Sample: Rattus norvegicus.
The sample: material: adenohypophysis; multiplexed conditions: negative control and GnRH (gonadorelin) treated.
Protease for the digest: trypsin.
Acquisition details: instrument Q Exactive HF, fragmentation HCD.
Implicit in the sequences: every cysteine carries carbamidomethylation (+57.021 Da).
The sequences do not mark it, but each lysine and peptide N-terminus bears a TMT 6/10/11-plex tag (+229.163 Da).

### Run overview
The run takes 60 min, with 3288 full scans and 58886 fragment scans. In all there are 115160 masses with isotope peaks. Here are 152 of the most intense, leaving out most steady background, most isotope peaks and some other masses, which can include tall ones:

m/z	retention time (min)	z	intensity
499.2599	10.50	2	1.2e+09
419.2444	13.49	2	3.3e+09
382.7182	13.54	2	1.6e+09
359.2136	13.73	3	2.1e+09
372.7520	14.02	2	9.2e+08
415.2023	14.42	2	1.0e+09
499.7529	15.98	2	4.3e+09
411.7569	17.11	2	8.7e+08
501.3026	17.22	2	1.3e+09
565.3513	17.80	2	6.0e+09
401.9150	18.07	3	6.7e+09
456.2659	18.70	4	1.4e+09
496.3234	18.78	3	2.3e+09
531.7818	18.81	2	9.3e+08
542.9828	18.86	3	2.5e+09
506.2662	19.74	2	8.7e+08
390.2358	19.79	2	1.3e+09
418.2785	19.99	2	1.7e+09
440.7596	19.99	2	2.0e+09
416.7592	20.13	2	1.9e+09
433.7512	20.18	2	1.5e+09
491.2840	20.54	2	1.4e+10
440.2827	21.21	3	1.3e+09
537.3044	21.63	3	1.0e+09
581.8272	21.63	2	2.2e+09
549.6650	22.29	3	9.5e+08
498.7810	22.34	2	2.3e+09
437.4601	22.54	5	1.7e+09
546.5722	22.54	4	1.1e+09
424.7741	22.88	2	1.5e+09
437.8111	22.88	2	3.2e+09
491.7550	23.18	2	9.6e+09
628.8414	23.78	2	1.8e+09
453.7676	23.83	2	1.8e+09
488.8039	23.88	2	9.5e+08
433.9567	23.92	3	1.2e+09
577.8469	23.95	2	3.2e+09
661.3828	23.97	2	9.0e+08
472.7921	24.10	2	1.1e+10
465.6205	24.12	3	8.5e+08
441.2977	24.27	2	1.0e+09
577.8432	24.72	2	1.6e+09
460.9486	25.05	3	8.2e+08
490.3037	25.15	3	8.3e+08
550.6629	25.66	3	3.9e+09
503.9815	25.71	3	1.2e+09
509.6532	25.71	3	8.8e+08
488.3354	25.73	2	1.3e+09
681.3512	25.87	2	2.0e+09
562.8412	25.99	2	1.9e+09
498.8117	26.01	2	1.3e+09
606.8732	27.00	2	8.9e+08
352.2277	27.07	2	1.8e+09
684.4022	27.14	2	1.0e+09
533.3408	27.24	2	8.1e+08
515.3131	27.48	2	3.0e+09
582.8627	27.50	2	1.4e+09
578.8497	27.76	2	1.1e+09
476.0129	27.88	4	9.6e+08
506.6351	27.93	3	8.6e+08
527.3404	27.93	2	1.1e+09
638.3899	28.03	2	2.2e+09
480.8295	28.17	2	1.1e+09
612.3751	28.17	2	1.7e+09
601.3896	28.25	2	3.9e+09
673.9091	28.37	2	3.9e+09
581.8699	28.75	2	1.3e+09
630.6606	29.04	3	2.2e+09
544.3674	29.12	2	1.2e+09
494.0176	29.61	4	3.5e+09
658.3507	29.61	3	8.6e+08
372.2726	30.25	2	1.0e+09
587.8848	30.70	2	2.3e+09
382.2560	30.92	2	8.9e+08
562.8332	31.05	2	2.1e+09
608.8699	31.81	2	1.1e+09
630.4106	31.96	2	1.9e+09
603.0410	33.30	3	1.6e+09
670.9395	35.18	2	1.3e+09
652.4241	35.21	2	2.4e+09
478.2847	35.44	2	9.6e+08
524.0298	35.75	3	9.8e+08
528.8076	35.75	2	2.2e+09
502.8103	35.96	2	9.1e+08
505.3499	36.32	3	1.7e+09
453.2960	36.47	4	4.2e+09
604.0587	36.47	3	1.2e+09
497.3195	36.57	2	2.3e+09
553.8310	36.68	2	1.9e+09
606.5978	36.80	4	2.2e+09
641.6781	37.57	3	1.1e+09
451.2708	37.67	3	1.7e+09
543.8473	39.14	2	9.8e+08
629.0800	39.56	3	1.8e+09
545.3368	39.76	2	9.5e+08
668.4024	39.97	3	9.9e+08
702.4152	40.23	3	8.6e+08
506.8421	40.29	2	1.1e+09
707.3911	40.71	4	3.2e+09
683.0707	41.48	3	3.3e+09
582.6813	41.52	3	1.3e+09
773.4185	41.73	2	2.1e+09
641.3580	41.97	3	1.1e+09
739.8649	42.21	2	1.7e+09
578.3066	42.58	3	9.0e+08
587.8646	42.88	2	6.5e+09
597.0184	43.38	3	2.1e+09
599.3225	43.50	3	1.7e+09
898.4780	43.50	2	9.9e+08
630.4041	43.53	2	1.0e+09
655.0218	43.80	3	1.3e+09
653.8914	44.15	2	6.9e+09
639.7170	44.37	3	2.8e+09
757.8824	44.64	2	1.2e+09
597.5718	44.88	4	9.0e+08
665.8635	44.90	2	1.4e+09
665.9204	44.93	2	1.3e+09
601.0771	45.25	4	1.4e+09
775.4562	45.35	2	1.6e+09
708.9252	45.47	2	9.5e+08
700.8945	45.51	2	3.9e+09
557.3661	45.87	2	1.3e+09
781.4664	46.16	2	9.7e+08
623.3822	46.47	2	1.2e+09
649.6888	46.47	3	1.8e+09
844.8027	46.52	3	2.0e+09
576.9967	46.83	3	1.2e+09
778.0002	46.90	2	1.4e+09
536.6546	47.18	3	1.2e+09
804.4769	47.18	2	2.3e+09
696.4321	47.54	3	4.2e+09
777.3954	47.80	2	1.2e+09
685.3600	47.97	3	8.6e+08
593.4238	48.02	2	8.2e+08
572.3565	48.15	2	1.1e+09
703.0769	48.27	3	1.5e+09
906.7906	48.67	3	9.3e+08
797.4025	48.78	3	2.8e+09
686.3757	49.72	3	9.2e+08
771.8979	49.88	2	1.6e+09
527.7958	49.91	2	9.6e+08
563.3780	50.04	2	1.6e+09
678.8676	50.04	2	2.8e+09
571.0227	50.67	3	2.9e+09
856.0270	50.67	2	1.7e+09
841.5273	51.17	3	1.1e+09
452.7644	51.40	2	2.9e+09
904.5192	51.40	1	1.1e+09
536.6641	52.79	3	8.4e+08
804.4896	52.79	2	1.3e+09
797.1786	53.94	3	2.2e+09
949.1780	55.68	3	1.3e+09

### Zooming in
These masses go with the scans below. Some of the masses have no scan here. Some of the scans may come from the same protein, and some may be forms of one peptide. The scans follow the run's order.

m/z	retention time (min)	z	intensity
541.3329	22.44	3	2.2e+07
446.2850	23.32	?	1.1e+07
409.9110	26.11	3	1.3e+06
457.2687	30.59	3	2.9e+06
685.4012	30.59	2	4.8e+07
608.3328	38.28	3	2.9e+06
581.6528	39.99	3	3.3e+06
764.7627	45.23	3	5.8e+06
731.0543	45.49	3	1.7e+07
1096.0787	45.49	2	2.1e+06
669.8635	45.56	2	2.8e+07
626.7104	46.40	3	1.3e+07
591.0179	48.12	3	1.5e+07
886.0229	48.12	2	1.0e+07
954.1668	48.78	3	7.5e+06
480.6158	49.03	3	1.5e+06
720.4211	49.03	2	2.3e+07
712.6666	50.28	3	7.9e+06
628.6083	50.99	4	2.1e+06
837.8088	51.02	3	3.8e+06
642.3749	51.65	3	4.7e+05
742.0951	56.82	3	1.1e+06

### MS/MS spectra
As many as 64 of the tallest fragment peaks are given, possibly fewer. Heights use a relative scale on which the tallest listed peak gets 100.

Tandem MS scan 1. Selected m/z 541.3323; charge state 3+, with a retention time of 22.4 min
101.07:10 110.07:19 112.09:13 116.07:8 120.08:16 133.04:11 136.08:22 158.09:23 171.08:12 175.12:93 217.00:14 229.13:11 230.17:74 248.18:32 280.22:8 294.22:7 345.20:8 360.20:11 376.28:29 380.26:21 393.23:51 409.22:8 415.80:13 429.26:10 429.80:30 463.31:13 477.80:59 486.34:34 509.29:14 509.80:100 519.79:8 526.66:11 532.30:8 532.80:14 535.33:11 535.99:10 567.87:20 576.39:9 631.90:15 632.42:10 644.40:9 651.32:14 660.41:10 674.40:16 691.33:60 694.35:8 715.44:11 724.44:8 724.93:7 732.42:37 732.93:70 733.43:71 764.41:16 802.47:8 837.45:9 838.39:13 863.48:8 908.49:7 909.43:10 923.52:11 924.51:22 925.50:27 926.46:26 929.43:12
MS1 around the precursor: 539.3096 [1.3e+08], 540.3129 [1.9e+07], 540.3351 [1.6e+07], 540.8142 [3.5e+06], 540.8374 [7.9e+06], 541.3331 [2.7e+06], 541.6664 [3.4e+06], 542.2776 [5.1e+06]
Assignments:
175.12,y1
230.17,intact tag
486.34,b5++
429.80,b4++
158.09,y1-NH3
136.08,imm(Y)
380.26,b3++
567.87,b6++
764.41,y6
631.90,b7++
651.32,y5
112.09,imm(R-NH3)
535.33,precursor-H2O+++
715.44,b9-H2O++
360.20,y3
101.07,imm(Q)
660.41,b8++
863.48,y7
724.44,b9++
294.22,b1++
Call: KATVLYQGQR - very high, 99%
Source protein: Beta-2-glycoprotein 1 (Apoh, P26644)
Probable co-eluting peptide: CSVDFAR, charge 2, m/z 542.28; its peaks: y3 393.23, b4 691.33, y6 694.35, b5 838.39, b6 909.43

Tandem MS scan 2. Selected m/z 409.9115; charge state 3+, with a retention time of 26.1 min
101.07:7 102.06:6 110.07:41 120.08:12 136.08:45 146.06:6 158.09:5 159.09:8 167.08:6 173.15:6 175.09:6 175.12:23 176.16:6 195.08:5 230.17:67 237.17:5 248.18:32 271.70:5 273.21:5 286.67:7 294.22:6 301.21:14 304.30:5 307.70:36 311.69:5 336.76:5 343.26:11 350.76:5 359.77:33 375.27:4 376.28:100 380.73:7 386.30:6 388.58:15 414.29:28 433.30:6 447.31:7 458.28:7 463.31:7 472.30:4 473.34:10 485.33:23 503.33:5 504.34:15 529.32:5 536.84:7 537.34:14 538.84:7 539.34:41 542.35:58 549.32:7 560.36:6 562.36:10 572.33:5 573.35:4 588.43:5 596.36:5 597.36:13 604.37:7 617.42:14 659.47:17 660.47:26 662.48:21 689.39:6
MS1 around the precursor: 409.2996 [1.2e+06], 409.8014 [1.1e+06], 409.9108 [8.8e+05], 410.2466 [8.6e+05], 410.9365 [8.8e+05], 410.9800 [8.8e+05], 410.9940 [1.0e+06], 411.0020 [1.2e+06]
Assignments:
376.28,y1
230.17,intact tag
542.35,b4
136.08,imm(Y)
539.34,y2
414.29,b2
485.33,b3
388.58,precursor-CH4SO+++
301.21,b1
689.39,b5
386.30,a2
273.21,a1
Call: ALAGM(+15.99)YK - high, 90%; ALAM(+15.99)GYK - very low, 10%
The fragments do not clearly separate these candidates.
Source protein: Protein PRRC1 (Prrc1, Q3T1I4)

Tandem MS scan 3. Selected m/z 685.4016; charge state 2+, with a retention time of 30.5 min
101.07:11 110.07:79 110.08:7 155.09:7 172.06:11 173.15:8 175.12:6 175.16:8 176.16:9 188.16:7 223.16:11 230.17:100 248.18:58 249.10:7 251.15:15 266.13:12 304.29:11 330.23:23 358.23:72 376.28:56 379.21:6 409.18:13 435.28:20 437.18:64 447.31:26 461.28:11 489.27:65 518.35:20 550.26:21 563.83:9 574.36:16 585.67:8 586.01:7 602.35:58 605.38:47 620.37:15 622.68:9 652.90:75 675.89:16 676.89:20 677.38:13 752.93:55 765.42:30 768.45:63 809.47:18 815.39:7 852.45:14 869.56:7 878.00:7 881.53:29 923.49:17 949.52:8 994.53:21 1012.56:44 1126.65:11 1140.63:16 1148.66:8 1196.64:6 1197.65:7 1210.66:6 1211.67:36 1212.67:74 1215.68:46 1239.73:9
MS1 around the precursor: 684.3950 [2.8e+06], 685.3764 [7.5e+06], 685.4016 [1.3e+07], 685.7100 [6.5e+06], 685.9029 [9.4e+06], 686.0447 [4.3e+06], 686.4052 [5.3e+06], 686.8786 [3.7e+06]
Assignments:
230.17,intact tag
358.23,b1
489.27,b2
768.45,y5
602.35,b3
376.28,y1
605.38,y4
1012.56,y7
765.42,b4
881.53,y6
447.31,y2
330.23,a1
994.53,b7
518.35,y3
676.89,precursor-NH3++
923.49,b6
574.36,a3
852.45,b5
461.28,a2
101.07,imm(Q)
Call: QMIYSAAK - very high, 99%
Source protein: Protein PRRC1 (Prrc1, Q3T1I4)

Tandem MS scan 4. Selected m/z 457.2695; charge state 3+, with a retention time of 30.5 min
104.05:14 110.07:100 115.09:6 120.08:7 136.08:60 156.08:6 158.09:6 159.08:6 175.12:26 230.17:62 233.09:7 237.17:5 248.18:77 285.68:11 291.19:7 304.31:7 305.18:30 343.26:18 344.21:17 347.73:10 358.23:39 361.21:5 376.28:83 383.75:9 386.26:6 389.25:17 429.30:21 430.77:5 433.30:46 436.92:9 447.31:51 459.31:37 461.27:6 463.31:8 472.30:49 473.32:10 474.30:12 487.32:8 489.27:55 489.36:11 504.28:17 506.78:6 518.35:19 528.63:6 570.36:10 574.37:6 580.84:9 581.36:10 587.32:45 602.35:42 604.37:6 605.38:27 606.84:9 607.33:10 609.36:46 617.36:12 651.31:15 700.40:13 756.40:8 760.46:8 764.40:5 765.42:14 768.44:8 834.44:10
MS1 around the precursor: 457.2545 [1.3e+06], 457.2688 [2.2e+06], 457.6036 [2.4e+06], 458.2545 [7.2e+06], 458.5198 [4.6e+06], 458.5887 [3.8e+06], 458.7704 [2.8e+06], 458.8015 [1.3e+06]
The same neutral mass as scan 3, at another charge and at about the same time. Shared peaks include scan 3's b2, b3, b4, y1, y2, y3, y4 and y5.
Assignments:
376.28,y1
230.17,intact tag
136.08,imm(Y)
489.27,b2
447.31,y2
602.35,b3
358.23,b1
605.38,y4
429.30,y2-H2O
518.35,y3
104.05,imm(M)
765.42,b4
834.44,b5-H2O
768.44,y5
574.37,a3
461.27,a2
Call: QMIYSAAK - very high, 99%
Source protein: Protein PRRC1 (Prrc1, Q3T1I4)
Probable co-eluting peptide: LEHIM(+15.99)DLTR, charge 3, m/z 458.25; its peaks: y1 175.12, y3 389.25, b2 472.30, y4 504.28, b3 609.36, y5 651.31, y6 764.40

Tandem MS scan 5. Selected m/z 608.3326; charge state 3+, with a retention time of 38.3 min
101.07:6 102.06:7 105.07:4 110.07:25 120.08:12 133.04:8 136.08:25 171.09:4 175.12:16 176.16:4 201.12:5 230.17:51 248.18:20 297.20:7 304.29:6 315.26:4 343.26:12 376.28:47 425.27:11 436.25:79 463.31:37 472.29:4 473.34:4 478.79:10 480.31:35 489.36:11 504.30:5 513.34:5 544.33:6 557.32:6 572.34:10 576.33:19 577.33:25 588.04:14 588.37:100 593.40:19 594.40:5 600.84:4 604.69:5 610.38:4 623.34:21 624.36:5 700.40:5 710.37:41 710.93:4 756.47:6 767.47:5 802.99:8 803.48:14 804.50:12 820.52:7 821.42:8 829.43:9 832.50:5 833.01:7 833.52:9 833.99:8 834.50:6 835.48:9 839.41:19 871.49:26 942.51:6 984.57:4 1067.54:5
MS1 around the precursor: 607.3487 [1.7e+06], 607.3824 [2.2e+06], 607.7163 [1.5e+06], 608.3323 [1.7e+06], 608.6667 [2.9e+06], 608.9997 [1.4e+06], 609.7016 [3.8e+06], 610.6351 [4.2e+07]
Assignments:
436.25,b5++
230.17,intact tag
376.28,y1
710.37,y4
463.31,y2
480.31,b2
871.49,b5
136.08,imm(Y)
110.07,imm(H)
623.34,y3
593.40,b3
839.41,y5
343.26,b1
133.04,imm(C(cam))
821.42,y5-H2O
297.20,b3++
102.06,imm(E)
756.47,b4
557.32,b7++
1067.54,y7
600.84,b8++
984.57,b6
315.26,a1
Call: LHLYDIESCSK - very high, 99%
Source protein: Intraflagellar transport protein 172 homolog (Ift172, Q9JKU3)

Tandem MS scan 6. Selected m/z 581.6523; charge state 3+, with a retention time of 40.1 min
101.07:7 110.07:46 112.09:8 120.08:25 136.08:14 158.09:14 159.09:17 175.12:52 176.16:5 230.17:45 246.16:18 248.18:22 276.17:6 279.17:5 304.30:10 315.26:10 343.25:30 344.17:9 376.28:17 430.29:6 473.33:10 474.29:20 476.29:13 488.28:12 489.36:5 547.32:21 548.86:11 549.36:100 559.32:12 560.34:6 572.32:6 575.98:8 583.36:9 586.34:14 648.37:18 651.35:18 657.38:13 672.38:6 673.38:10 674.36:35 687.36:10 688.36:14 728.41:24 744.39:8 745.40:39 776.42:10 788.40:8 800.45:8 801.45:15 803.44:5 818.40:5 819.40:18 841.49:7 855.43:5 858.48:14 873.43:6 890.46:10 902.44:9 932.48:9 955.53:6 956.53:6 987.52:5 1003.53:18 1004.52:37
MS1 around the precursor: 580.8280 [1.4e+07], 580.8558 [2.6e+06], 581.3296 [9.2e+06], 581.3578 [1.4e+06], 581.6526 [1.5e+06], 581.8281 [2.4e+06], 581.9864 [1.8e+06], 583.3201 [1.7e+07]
Assignments:
175.12,y1
110.07,imm(H)
230.17,intact tag
728.41,b5
246.16,y2
651.35,y5
158.09,y1-NH3
586.34,b3
136.08,imm(Y)
657.38,b4
488.28,y4
902.44,y7
575.98,precursor-NH3+++
112.09,imm(R-NH3)
788.40,y6
841.49,b6
101.07,imm(Q)
956.53,b7 M+1
955.53,b7
Call: QLDAAINHYIEAR - high, 95%
Source protein: Intraflagellar transport protein 172 homolog (Ift172, Q9JKU3)

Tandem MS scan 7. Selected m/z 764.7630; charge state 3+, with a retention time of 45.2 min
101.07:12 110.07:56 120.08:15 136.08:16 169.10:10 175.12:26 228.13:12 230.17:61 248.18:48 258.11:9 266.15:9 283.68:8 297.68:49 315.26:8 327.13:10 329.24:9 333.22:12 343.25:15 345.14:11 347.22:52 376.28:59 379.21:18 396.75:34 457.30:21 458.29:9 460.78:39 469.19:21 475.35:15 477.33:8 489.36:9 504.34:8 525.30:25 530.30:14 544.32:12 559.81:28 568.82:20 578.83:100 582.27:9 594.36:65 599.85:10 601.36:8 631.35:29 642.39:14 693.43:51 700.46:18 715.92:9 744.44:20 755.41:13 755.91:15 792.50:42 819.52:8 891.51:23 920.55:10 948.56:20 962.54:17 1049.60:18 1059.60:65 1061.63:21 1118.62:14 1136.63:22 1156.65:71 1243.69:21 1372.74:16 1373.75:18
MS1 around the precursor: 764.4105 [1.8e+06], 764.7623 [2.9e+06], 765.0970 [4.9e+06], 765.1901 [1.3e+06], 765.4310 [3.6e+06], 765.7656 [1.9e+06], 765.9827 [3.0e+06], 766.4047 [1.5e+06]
Assignments:
578.83,y11++
1156.65,y11
1059.60,y10
594.36,b3
230.17,intact tag
110.07,imm(H)
347.22,b4++
693.43,b4
297.68,b3++
792.50,b5
460.78,b6++
396.75,b5++
631.35,y6
559.81,b8-H2O++
175.12,y1
525.30,b7++
891.51,y8
1136.63,b8
457.30,b2
1243.69,y12
744.44,y7
568.82,b8++
1049.60,b7
962.54,y9
120.08,imm(F)
1118.62,b8-H2O
530.30,y10++
228.13,internal VQ
101.07,imm(Q)
544.32,y5
345.14,internal QES
920.55,b6
169.10,internal PA
327.13,internal QES-H2O
266.15,internal PPA
329.24,b1
258.11,internal QE
Call: VQHVVQESPPAFLSGLAQR - very high, 99%
Source protein: DNA 5'-3' helicase (Ercc2, A0A8I6AH26)

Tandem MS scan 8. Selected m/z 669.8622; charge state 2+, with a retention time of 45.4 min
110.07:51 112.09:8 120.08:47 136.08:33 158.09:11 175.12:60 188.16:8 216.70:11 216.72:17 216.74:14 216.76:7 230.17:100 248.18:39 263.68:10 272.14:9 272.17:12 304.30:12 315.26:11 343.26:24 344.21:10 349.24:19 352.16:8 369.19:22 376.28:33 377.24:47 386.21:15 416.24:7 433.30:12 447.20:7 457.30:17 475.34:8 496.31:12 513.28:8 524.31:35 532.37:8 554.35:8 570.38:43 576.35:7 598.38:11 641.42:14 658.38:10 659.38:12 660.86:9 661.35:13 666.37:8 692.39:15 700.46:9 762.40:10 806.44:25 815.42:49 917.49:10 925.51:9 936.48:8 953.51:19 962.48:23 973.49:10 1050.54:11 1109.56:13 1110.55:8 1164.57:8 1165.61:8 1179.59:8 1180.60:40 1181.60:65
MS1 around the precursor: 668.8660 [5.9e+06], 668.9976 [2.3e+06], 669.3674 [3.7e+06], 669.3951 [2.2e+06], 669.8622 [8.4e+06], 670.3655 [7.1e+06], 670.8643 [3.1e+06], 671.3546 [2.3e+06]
Assignments:
230.17,intact tag
175.12,y1
815.42,y7
120.08,imm(F)
377.24,b1
524.31,b2
806.44,b5
962.48,y8
369.19,y3-NH3
349.24,a1
953.51,b6
692.39,b4
386.21,y3
661.35,precursor-NH3++
496.31,a2
158.09,y1-NH3
272.14,y2-NH3
660.86,precursor-H2O++
925.51,a6
112.09,imm(R-NH3)
936.48,b6-NH3
Call: FFPANFPNR - very high, 99%
Source protein: MCTS family member 2 (Hm13, A0A8I6A6G8)

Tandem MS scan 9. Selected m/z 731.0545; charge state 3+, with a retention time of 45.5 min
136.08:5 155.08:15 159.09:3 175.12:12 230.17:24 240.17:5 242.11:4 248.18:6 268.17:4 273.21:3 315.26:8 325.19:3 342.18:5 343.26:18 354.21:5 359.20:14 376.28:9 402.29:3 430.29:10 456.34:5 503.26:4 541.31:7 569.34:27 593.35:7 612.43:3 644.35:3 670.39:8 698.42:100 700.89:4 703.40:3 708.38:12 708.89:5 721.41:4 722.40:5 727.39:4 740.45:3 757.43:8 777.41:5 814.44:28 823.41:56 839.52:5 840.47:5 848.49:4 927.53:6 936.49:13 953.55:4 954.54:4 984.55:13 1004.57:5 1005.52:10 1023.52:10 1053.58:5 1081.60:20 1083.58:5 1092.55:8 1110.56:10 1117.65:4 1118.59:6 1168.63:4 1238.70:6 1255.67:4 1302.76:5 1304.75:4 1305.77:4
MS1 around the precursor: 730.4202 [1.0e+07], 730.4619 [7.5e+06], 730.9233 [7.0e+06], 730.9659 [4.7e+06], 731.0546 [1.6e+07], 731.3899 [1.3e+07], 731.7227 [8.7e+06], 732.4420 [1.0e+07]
Assignments:
823.41,b5
814.44,y8
569.34,y5
230.17,intact tag
1081.60,y11
155.08,internal PG
359.20,y3
936.49,b6
984.55,y10
708.38,b4
175.12,y1
1023.52,b7
1005.52,b7-H2O
430.29,b2
1110.56,b8
1092.55,b8-H2O
670.39,y6
757.43,y7
541.31,y11++
593.35,b3
927.53,y9
136.08,imm(Y)
342.18,y3-NH3
268.17,internal PGL
242.11,internal SPG
1255.67,y13
1168.63,y12
325.19,internal PGLG
402.29,a2
Call: SIYDDISSPGLGSTPLPSR - very high, 98%
Source protein: Nucleoporin NUP35 (Nup35, Q68FY1)

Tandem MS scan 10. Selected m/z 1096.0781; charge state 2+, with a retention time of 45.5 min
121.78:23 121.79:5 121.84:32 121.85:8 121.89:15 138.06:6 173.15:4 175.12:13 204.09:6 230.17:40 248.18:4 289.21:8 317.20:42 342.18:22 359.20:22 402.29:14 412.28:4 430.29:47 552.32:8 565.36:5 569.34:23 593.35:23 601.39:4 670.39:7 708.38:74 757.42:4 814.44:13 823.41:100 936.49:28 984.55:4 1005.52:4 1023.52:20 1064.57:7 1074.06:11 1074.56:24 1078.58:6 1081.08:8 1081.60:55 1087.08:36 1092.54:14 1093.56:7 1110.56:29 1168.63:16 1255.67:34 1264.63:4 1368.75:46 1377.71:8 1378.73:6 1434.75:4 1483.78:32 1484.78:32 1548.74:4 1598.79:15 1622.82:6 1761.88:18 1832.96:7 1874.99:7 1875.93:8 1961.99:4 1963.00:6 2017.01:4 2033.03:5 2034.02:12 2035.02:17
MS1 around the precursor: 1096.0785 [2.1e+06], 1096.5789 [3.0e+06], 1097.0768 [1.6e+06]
Same neutral mass as scan 9, at another charge and at about the same time. Shared peaks include that scan's y5, y6, y7, y8, y10, y11, y12 and y13.
Assignments:
823.41,b5
708.38,b4
1081.60,y11
430.29,b2
1368.75,y14
317.20,b1
230.17,intact tag
1087.08,precursor-H2O++
1255.67,y13
1484.78,y15 M+1
1483.78,y15
1110.56,b8
936.49,b6
569.34,y5
593.35,b3
342.18,y3-NH3
359.20,y3
1023.52,b7
1761.88,y17
1168.63,y12
1598.79,y16
1092.54,b8-H2O
402.29,a2
814.44,y8
175.12,y1
552.32,y5-NH3
289.21,a1
1377.71,b11
1064.57,y11-NH3
670.39,y6
1832.96,b16
1622.82,b14
565.36,a3
1005.52,b7-H2O
757.42,y7
1264.63,b10
984.55,y10
1434.75,b12
412.28,b2-H2O
Call: SIYDDISSPGLGSTPLPSR - very high, 99%
Source protein: Nucleoporin NUP35 (Nup35, Q68FY1)

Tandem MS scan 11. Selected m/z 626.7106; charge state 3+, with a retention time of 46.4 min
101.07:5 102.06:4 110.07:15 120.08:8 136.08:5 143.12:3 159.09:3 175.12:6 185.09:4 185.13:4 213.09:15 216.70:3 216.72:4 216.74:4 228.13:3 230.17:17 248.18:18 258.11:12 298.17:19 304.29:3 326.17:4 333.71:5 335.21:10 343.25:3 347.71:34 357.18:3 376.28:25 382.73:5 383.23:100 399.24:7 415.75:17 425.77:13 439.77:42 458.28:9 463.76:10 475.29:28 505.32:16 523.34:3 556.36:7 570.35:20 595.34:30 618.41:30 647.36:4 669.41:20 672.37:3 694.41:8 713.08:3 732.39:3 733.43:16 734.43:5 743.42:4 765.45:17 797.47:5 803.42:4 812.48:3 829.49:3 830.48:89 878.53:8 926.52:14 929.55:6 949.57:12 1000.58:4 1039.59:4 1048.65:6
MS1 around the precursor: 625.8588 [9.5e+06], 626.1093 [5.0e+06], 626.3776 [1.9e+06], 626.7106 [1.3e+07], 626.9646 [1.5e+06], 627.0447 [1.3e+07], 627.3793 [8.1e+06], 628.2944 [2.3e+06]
Assignments:
383.23,b5++
830.48,y5
439.77,b6++
347.71,b4++
595.34,b3
618.41,y3
475.29,b7++
376.28,y1
298.17,b3++
230.17,intact tag
415.75,y5++
765.45,b5
733.43,y4
505.32,y2
213.09,internal PD
110.07,imm(H)
949.57,b7
458.28,b2
878.53,b6
694.41,b4
929.55,y6
1048.65,b8
185.09,internal PD-CO
102.06,imm(E)
1000.58,y7
185.13,internal AI
326.17,internal PDL
743.42,b12-NH3++
343.25,b1
812.48,y5-H2O
Call: LN(+0.98)HVAIAVPDLEK - very high, 99%
Source protein: Methylmalonyl CoA epimerase (Mcee, A0A8I6AMQ5)

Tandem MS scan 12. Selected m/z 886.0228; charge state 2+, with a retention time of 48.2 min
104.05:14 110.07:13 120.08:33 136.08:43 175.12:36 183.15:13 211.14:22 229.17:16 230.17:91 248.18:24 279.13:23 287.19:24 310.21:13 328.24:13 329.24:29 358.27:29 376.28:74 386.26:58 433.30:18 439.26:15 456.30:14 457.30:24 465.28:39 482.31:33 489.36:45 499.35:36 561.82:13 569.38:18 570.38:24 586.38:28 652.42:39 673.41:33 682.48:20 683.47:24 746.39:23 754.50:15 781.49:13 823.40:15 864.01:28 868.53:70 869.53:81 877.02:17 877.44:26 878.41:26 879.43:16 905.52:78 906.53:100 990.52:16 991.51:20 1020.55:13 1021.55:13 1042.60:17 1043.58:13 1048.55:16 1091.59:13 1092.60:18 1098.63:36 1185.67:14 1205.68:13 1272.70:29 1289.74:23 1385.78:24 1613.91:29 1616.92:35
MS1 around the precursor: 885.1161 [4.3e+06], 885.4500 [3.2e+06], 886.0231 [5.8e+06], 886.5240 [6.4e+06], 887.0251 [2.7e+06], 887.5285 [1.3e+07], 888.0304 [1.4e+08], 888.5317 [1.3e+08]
Assignments:
230.17,intact tag
386.26,b2
465.28,y4-NH3
175.12,y1
1098.63,y10
499.35,b3
482.31,y4
673.41,b5
120.08,imm(F)
358.27,a2
1272.70,y12
586.38,b4
1385.78,y13
287.19,b1
1289.74,b11
877.02,precursor-H2O++
1185.67,y11
Call: GVLSSPSLAFTPPIR - very high, 99%
Source protein: Nucleoporin NUP35 (Nup35, Q68FY1)

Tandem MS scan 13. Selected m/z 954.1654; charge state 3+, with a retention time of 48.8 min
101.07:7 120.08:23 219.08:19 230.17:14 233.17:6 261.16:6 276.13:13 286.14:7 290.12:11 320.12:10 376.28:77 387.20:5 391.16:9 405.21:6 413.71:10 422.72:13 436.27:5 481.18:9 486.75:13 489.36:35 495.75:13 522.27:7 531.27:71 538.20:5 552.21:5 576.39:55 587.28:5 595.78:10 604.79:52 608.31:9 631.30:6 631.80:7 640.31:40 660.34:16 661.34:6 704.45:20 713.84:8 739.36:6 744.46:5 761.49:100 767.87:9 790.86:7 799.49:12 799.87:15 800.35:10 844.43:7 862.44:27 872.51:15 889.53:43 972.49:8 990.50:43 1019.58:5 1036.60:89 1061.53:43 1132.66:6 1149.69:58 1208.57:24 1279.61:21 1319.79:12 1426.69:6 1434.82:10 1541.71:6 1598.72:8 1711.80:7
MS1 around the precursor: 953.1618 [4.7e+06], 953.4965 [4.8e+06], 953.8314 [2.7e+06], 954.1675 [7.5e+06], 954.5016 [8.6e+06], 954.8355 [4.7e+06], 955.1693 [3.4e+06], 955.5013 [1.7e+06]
Assignments:
1036.60,y7
376.28,y1
1149.69,y8
576.39,y3
889.53,y6
1061.53,b8
990.50,b7
489.36,y2
862.44,b6
1208.57,b9
120.08,imm(F)
1279.61,b10
704.45,y4
219.08,internal AM(+15.99)
660.34,b4
872.51,y6-NH3
230.17,intact tag
276.13,internal FQ
1319.79,y10
290.12,internal AM(+15.99)A
320.12,internal FDG
1434.82,y11
481.18,internal M(+15.99)AFD
391.16,internal AFDG
972.49,b7-H2O
1598.72,b13
101.07,imm(Q)
286.14,internal DGI
844.43,b6-H2O
1711.80,b14
1426.69,b11
261.16,internal IF
233.17,internal IF-CO
1132.66,y8-NH3
1541.71,b12
436.27,y6-H2O++
1019.58,y7-NH3
Call: SVDETTQAM(+15.99)AFDGIIFQGQSLK - very high, 99%
Source protein: Splicing factor U2AF subunit (U2af2, F2Z3T9)

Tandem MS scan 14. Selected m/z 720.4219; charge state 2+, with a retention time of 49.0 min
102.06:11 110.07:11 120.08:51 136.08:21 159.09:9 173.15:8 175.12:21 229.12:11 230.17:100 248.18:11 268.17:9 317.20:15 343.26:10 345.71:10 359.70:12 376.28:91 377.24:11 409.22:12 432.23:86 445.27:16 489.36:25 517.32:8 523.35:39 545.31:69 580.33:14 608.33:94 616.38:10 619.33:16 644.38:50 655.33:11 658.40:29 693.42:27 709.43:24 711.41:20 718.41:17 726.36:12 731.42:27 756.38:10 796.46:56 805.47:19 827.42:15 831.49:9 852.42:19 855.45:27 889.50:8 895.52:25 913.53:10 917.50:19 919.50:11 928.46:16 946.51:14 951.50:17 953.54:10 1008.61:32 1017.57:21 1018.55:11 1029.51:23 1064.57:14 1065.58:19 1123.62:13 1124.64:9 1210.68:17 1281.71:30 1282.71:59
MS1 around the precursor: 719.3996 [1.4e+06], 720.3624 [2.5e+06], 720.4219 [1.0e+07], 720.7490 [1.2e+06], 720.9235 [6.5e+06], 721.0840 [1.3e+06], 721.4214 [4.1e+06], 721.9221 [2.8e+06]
Assignments:
230.17,intact tag
376.28,y1
432.23,b2
545.31,b3
796.46,y4
120.08,imm(F)
644.38,b4
523.35,y2
1008.61,y6
731.42,b5
895.52,y5
709.43,y3
711.41,precursor-H2O++
917.50,b6
317.20,b1
1064.57,b7
1123.62,y7
229.12,internal DL
159.09,imm(W)
889.50,a6
517.32,a3
Call: SDLVSWFK - very high, 99%
Source protein: Nardilysin (Nrdc, P47245)
Probable co-eluting peptide: IM(+15.99)EVIDAITTTAQSHQR, charge 3, m/z 720.39; its peaks: y1 175.12, b3 619.33, y5 655.33, b4 718.41, y6 726.36, b5 831.49, y8 928.46, b6 946.51, y9 1029.51

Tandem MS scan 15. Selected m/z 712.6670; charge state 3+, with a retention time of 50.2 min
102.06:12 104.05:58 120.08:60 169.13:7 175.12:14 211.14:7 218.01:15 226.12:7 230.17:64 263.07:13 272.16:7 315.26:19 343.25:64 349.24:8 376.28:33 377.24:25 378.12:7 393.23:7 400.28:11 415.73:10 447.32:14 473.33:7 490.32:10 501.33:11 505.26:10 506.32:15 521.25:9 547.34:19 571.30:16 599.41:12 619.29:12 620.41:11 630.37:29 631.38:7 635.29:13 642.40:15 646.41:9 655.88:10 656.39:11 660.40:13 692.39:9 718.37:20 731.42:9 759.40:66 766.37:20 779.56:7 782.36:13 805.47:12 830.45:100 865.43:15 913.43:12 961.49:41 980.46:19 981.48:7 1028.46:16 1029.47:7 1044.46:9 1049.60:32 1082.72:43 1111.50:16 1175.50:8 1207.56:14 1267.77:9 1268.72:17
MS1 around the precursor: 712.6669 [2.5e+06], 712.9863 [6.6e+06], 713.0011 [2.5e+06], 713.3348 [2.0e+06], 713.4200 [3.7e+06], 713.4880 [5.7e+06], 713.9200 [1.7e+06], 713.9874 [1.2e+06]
Assignments:
830.45,b6
759.40,b5
230.17,intact tag
120.08,imm(F)
104.05,imm(M)
961.49,b7
630.37,b4
718.37,y6-CH4SO
980.46,y8-CH4SO
571.30,y5-CH4SO
1111.50,y9-CH4SO
865.43,y7-CH4SO
1207.56,b9
175.12,y1
782.36,y6
635.29,y5
102.06,imm(E)
400.28,b2
501.33,b3
731.42,a5
521.25,y4
1044.46,y8
1175.50,y9
378.12,internal MMD
473.33,a3
Call: GITEEAMMDFFNAQM(+15.99)R - low, 60%; GITEEAMM(+15.99)DFFNAQMR - low, 40%
These differ only in where the modification sits.
Source protein: Splicing factor U2AF subunit (U2af2, F2Z3T9)

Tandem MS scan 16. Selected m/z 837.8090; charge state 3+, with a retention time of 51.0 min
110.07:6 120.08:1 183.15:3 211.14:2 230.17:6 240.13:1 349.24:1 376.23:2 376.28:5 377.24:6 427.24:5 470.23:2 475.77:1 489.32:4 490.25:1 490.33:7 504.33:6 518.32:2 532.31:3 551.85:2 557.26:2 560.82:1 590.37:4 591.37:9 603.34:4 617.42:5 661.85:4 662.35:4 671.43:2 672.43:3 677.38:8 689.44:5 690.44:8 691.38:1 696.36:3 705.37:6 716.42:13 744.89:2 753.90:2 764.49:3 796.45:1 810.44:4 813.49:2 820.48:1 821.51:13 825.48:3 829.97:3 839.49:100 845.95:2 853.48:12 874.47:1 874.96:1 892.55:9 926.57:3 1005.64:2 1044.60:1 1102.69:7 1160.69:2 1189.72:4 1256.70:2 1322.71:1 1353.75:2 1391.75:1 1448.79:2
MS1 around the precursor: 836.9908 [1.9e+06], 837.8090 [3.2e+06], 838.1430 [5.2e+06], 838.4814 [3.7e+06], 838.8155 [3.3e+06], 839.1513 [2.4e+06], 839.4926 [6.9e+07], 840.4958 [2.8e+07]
Assignments:
821.51,y5
716.42,b4
853.48,b5
892.55,y6
1102.69,y8
230.17,intact tag
705.37,b11++
504.33,y2
110.07,imm(H)
376.28,y1
617.42,y3
427.24,b5++
661.85,b10++
603.34,b3
810.44,b13++
1189.72,y9
183.15,internal PL-CO
696.36,b11-H2O++
825.48,a5
764.49,y4
532.31,b7++
829.97,y14++
1448.79,y12
470.23,internal PLGSD
753.90,b12++
211.14,internal PL
845.95,b14++
1005.64,y7
744.89,b12-H2O++
557.26,internal PLGSDS
551.85,y8++
475.77,b6++
874.47,b15++
560.82,b8++
490.25,b2
120.08,imm(F)
1322.71,b10
Call: MELLHPLGSDSPIAGFLQK - very high, 99%
Source protein: Methylmalonyl CoA epimerase (Mcee, A0A8I6AMQ5)

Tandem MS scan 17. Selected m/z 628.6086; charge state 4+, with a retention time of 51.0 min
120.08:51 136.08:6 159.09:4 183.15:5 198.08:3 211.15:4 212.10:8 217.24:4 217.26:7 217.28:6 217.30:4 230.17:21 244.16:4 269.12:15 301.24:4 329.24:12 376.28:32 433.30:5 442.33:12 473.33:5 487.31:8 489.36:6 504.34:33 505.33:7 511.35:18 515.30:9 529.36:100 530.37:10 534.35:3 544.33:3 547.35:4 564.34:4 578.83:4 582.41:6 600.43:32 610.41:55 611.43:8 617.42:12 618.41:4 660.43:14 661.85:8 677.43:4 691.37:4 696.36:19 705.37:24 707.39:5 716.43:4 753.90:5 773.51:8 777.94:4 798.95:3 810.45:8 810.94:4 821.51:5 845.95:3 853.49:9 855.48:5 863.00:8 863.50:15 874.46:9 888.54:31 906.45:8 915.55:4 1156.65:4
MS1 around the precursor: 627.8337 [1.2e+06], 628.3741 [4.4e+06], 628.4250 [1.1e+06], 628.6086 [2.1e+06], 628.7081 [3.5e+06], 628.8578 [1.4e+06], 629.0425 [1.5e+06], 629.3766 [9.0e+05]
The same neutral mass as scan 16, in a different charge state and at about the same time. Shared peaks include that scan's b12++, b13++, b14++, b15++, y1, y2, y3 and y5.
Assignments:
120.08,imm(F)
504.34,y2
376.28,y1
705.37,b11++
230.17,intact tag
696.36,b11-H2O++
617.42,y3
874.46,b15++
853.49,b5
487.31,y2-NH3
810.45,b13++
661.85,b10++
821.51,y5
753.90,b12++
244.16,y2-NH3++
716.43,b4
845.95,b14++
Call: MELLHPLGSDSPIAGFLQK - very high, 99%
Source protein: Methylmalonyl CoA epimerase (Mcee, A0A8I6AMQ5)

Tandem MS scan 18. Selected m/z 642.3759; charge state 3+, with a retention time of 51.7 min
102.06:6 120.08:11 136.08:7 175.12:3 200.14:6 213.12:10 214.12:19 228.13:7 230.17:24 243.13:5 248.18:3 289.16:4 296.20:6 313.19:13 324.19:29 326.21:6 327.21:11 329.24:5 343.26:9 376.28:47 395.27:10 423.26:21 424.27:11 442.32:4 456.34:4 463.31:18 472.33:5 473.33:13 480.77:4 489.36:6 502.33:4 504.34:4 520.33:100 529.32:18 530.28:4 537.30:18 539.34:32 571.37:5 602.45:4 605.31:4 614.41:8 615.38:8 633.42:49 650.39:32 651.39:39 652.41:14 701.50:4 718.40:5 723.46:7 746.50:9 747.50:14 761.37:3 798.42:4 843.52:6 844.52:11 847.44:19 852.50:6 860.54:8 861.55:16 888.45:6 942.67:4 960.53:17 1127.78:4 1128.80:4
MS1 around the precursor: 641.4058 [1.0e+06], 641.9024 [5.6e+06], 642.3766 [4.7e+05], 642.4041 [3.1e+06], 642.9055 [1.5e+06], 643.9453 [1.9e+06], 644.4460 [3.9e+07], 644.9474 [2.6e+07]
Assignments:
376.28,y1
539.34,y2
230.17,intact tag
847.44,b5
960.53,b6
652.41,y3
723.46,y4
136.08,imm(Y)
102.06,imm(E)
852.50,y5
718.40,b4
329.24,b1
605.31,b3
Call: VEM(+15.99)LEIIEAIYK - very high, 99%
Source protein: Visinin-like protein 1 (Vsnl1, P62762)

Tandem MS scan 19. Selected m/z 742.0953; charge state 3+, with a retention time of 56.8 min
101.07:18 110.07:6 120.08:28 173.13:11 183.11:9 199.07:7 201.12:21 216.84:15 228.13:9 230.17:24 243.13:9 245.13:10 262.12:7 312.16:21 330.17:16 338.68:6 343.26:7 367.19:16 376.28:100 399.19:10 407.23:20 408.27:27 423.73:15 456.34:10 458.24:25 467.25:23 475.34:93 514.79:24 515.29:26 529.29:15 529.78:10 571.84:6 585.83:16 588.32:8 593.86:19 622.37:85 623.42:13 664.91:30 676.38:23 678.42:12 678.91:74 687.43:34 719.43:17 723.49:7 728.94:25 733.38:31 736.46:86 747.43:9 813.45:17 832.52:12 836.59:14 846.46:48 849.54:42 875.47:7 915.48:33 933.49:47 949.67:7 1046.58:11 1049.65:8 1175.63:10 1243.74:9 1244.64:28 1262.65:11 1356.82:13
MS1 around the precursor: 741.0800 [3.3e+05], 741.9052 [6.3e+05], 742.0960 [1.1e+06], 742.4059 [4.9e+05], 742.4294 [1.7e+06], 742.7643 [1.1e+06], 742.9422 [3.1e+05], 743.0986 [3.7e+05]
Assignments:
376.28,y1
475.34,y2
736.46,y4
846.46,b6
933.49,b7
849.54,y5
915.48,b7-H2O
733.38,b5
120.08,imm(F)
1244.64,b10-H2O
230.17,intact tag
201.12,internal LS
312.16,internal SLE-H2O
719.43,y4-NH3
330.17,internal SLE
832.52,y5-NH3
173.13,internal LS-CO
1046.58,b8
1262.65,b10
1175.63,b9
183.11,internal LS-H2O
243.13,internal LE
228.13,internal LN
1049.65,y7
262.12,internal NF
Call: ALM(+15.99)DGLSLESLLNFVK - very high, 99%
Source protein: Nardilysin (Nrdc, P47245)

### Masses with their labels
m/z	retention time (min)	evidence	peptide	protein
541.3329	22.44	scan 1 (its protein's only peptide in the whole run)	KATVLYQGQR	Apoh (rests on one peptide)
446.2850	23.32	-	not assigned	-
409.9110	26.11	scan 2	ALAGM(+15.99)YK	Prrc1
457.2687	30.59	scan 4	QMIYSAAK	Prrc1
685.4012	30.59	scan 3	QMIYSAAK	Prrc1
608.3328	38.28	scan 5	LHLYDIESCSK	Ift172
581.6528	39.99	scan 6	QLDAAINHYIEAR	Ift172
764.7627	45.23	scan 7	VQHVVQESPPAFLSGLAQR	Ercc2
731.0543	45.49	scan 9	SIYDDISSPGLGSTPLPSR	Nup35
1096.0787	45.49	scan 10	SIYDDISSPGLGSTPLPSR	Nup35
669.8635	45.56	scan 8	FFPANFPNR	Hm13
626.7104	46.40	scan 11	LN(+0.98)HVAIAVPDLEK	Mcee
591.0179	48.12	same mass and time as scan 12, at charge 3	GVLSSPSLAFTPPIR	Nup35
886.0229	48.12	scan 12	GVLSSPSLAFTPPIR	Nup35
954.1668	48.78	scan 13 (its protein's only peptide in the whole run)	SVDETTQAM(+15.99)AFDGIIFQGQSLK	U2af2 (rests on one peptide)
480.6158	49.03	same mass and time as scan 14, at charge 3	SDLVSWFK	Nrdc
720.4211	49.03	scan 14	SDLVSWFK	Nrdc
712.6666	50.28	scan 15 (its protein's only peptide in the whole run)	GITEEAMMDFFNAQM(+15.99)R (site uncertain)	U2af2 (rests on one peptide)
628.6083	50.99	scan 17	MELLHPLGSDSPIAGFLQK	Mcee
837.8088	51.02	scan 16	MELLHPLGSDSPIAGFLQK	Mcee
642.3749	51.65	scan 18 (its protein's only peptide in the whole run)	VEM(+15.99)LEIIEAIYK	Vsnl1 (rests on one peptide)
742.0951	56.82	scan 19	ALM(+15.99)DGLSLESLLNFVK	Nrdc

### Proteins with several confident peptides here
- Scans 2, 3 and 4: 2 peptides of Protein PRRC1 (Prrc1, Q3T1I4). These scans cover residues 421-435 of its 443 residues.
- Scans 5 and 6: 2 peptides of Intraflagellar transport protein 172 homolog (Ift172, Q9JKU3). These scans cover residues 509-519 and 869-881 of its 1749 residues.
- Scans 9, 10 and 12: 2 peptides of Nucleoporin NUP35 (Nup35, Q68FY1). These scans cover residues 93-111 and 254-268 of its 325 residues.
- Scans 11, 16 and 17: 2 peptides of Methylmalonyl CoA epimerase (Mcee, A0A8I6AMQ5). These scans cover residues 110-122 and 158-176 of its 238 residues.
- Scans 13 and 15: 2 peptides of Splicing factor U2AF subunit (U2af2, F2Z3T9). These scans cover residues 159-174 and 204-225 of its 475 residues.
- Scans 14 and 19: 2 peptides of Nardilysin (Nrdc, P47245). These scans cover residues 845-860 and 1077-1084 of its 1161 residues.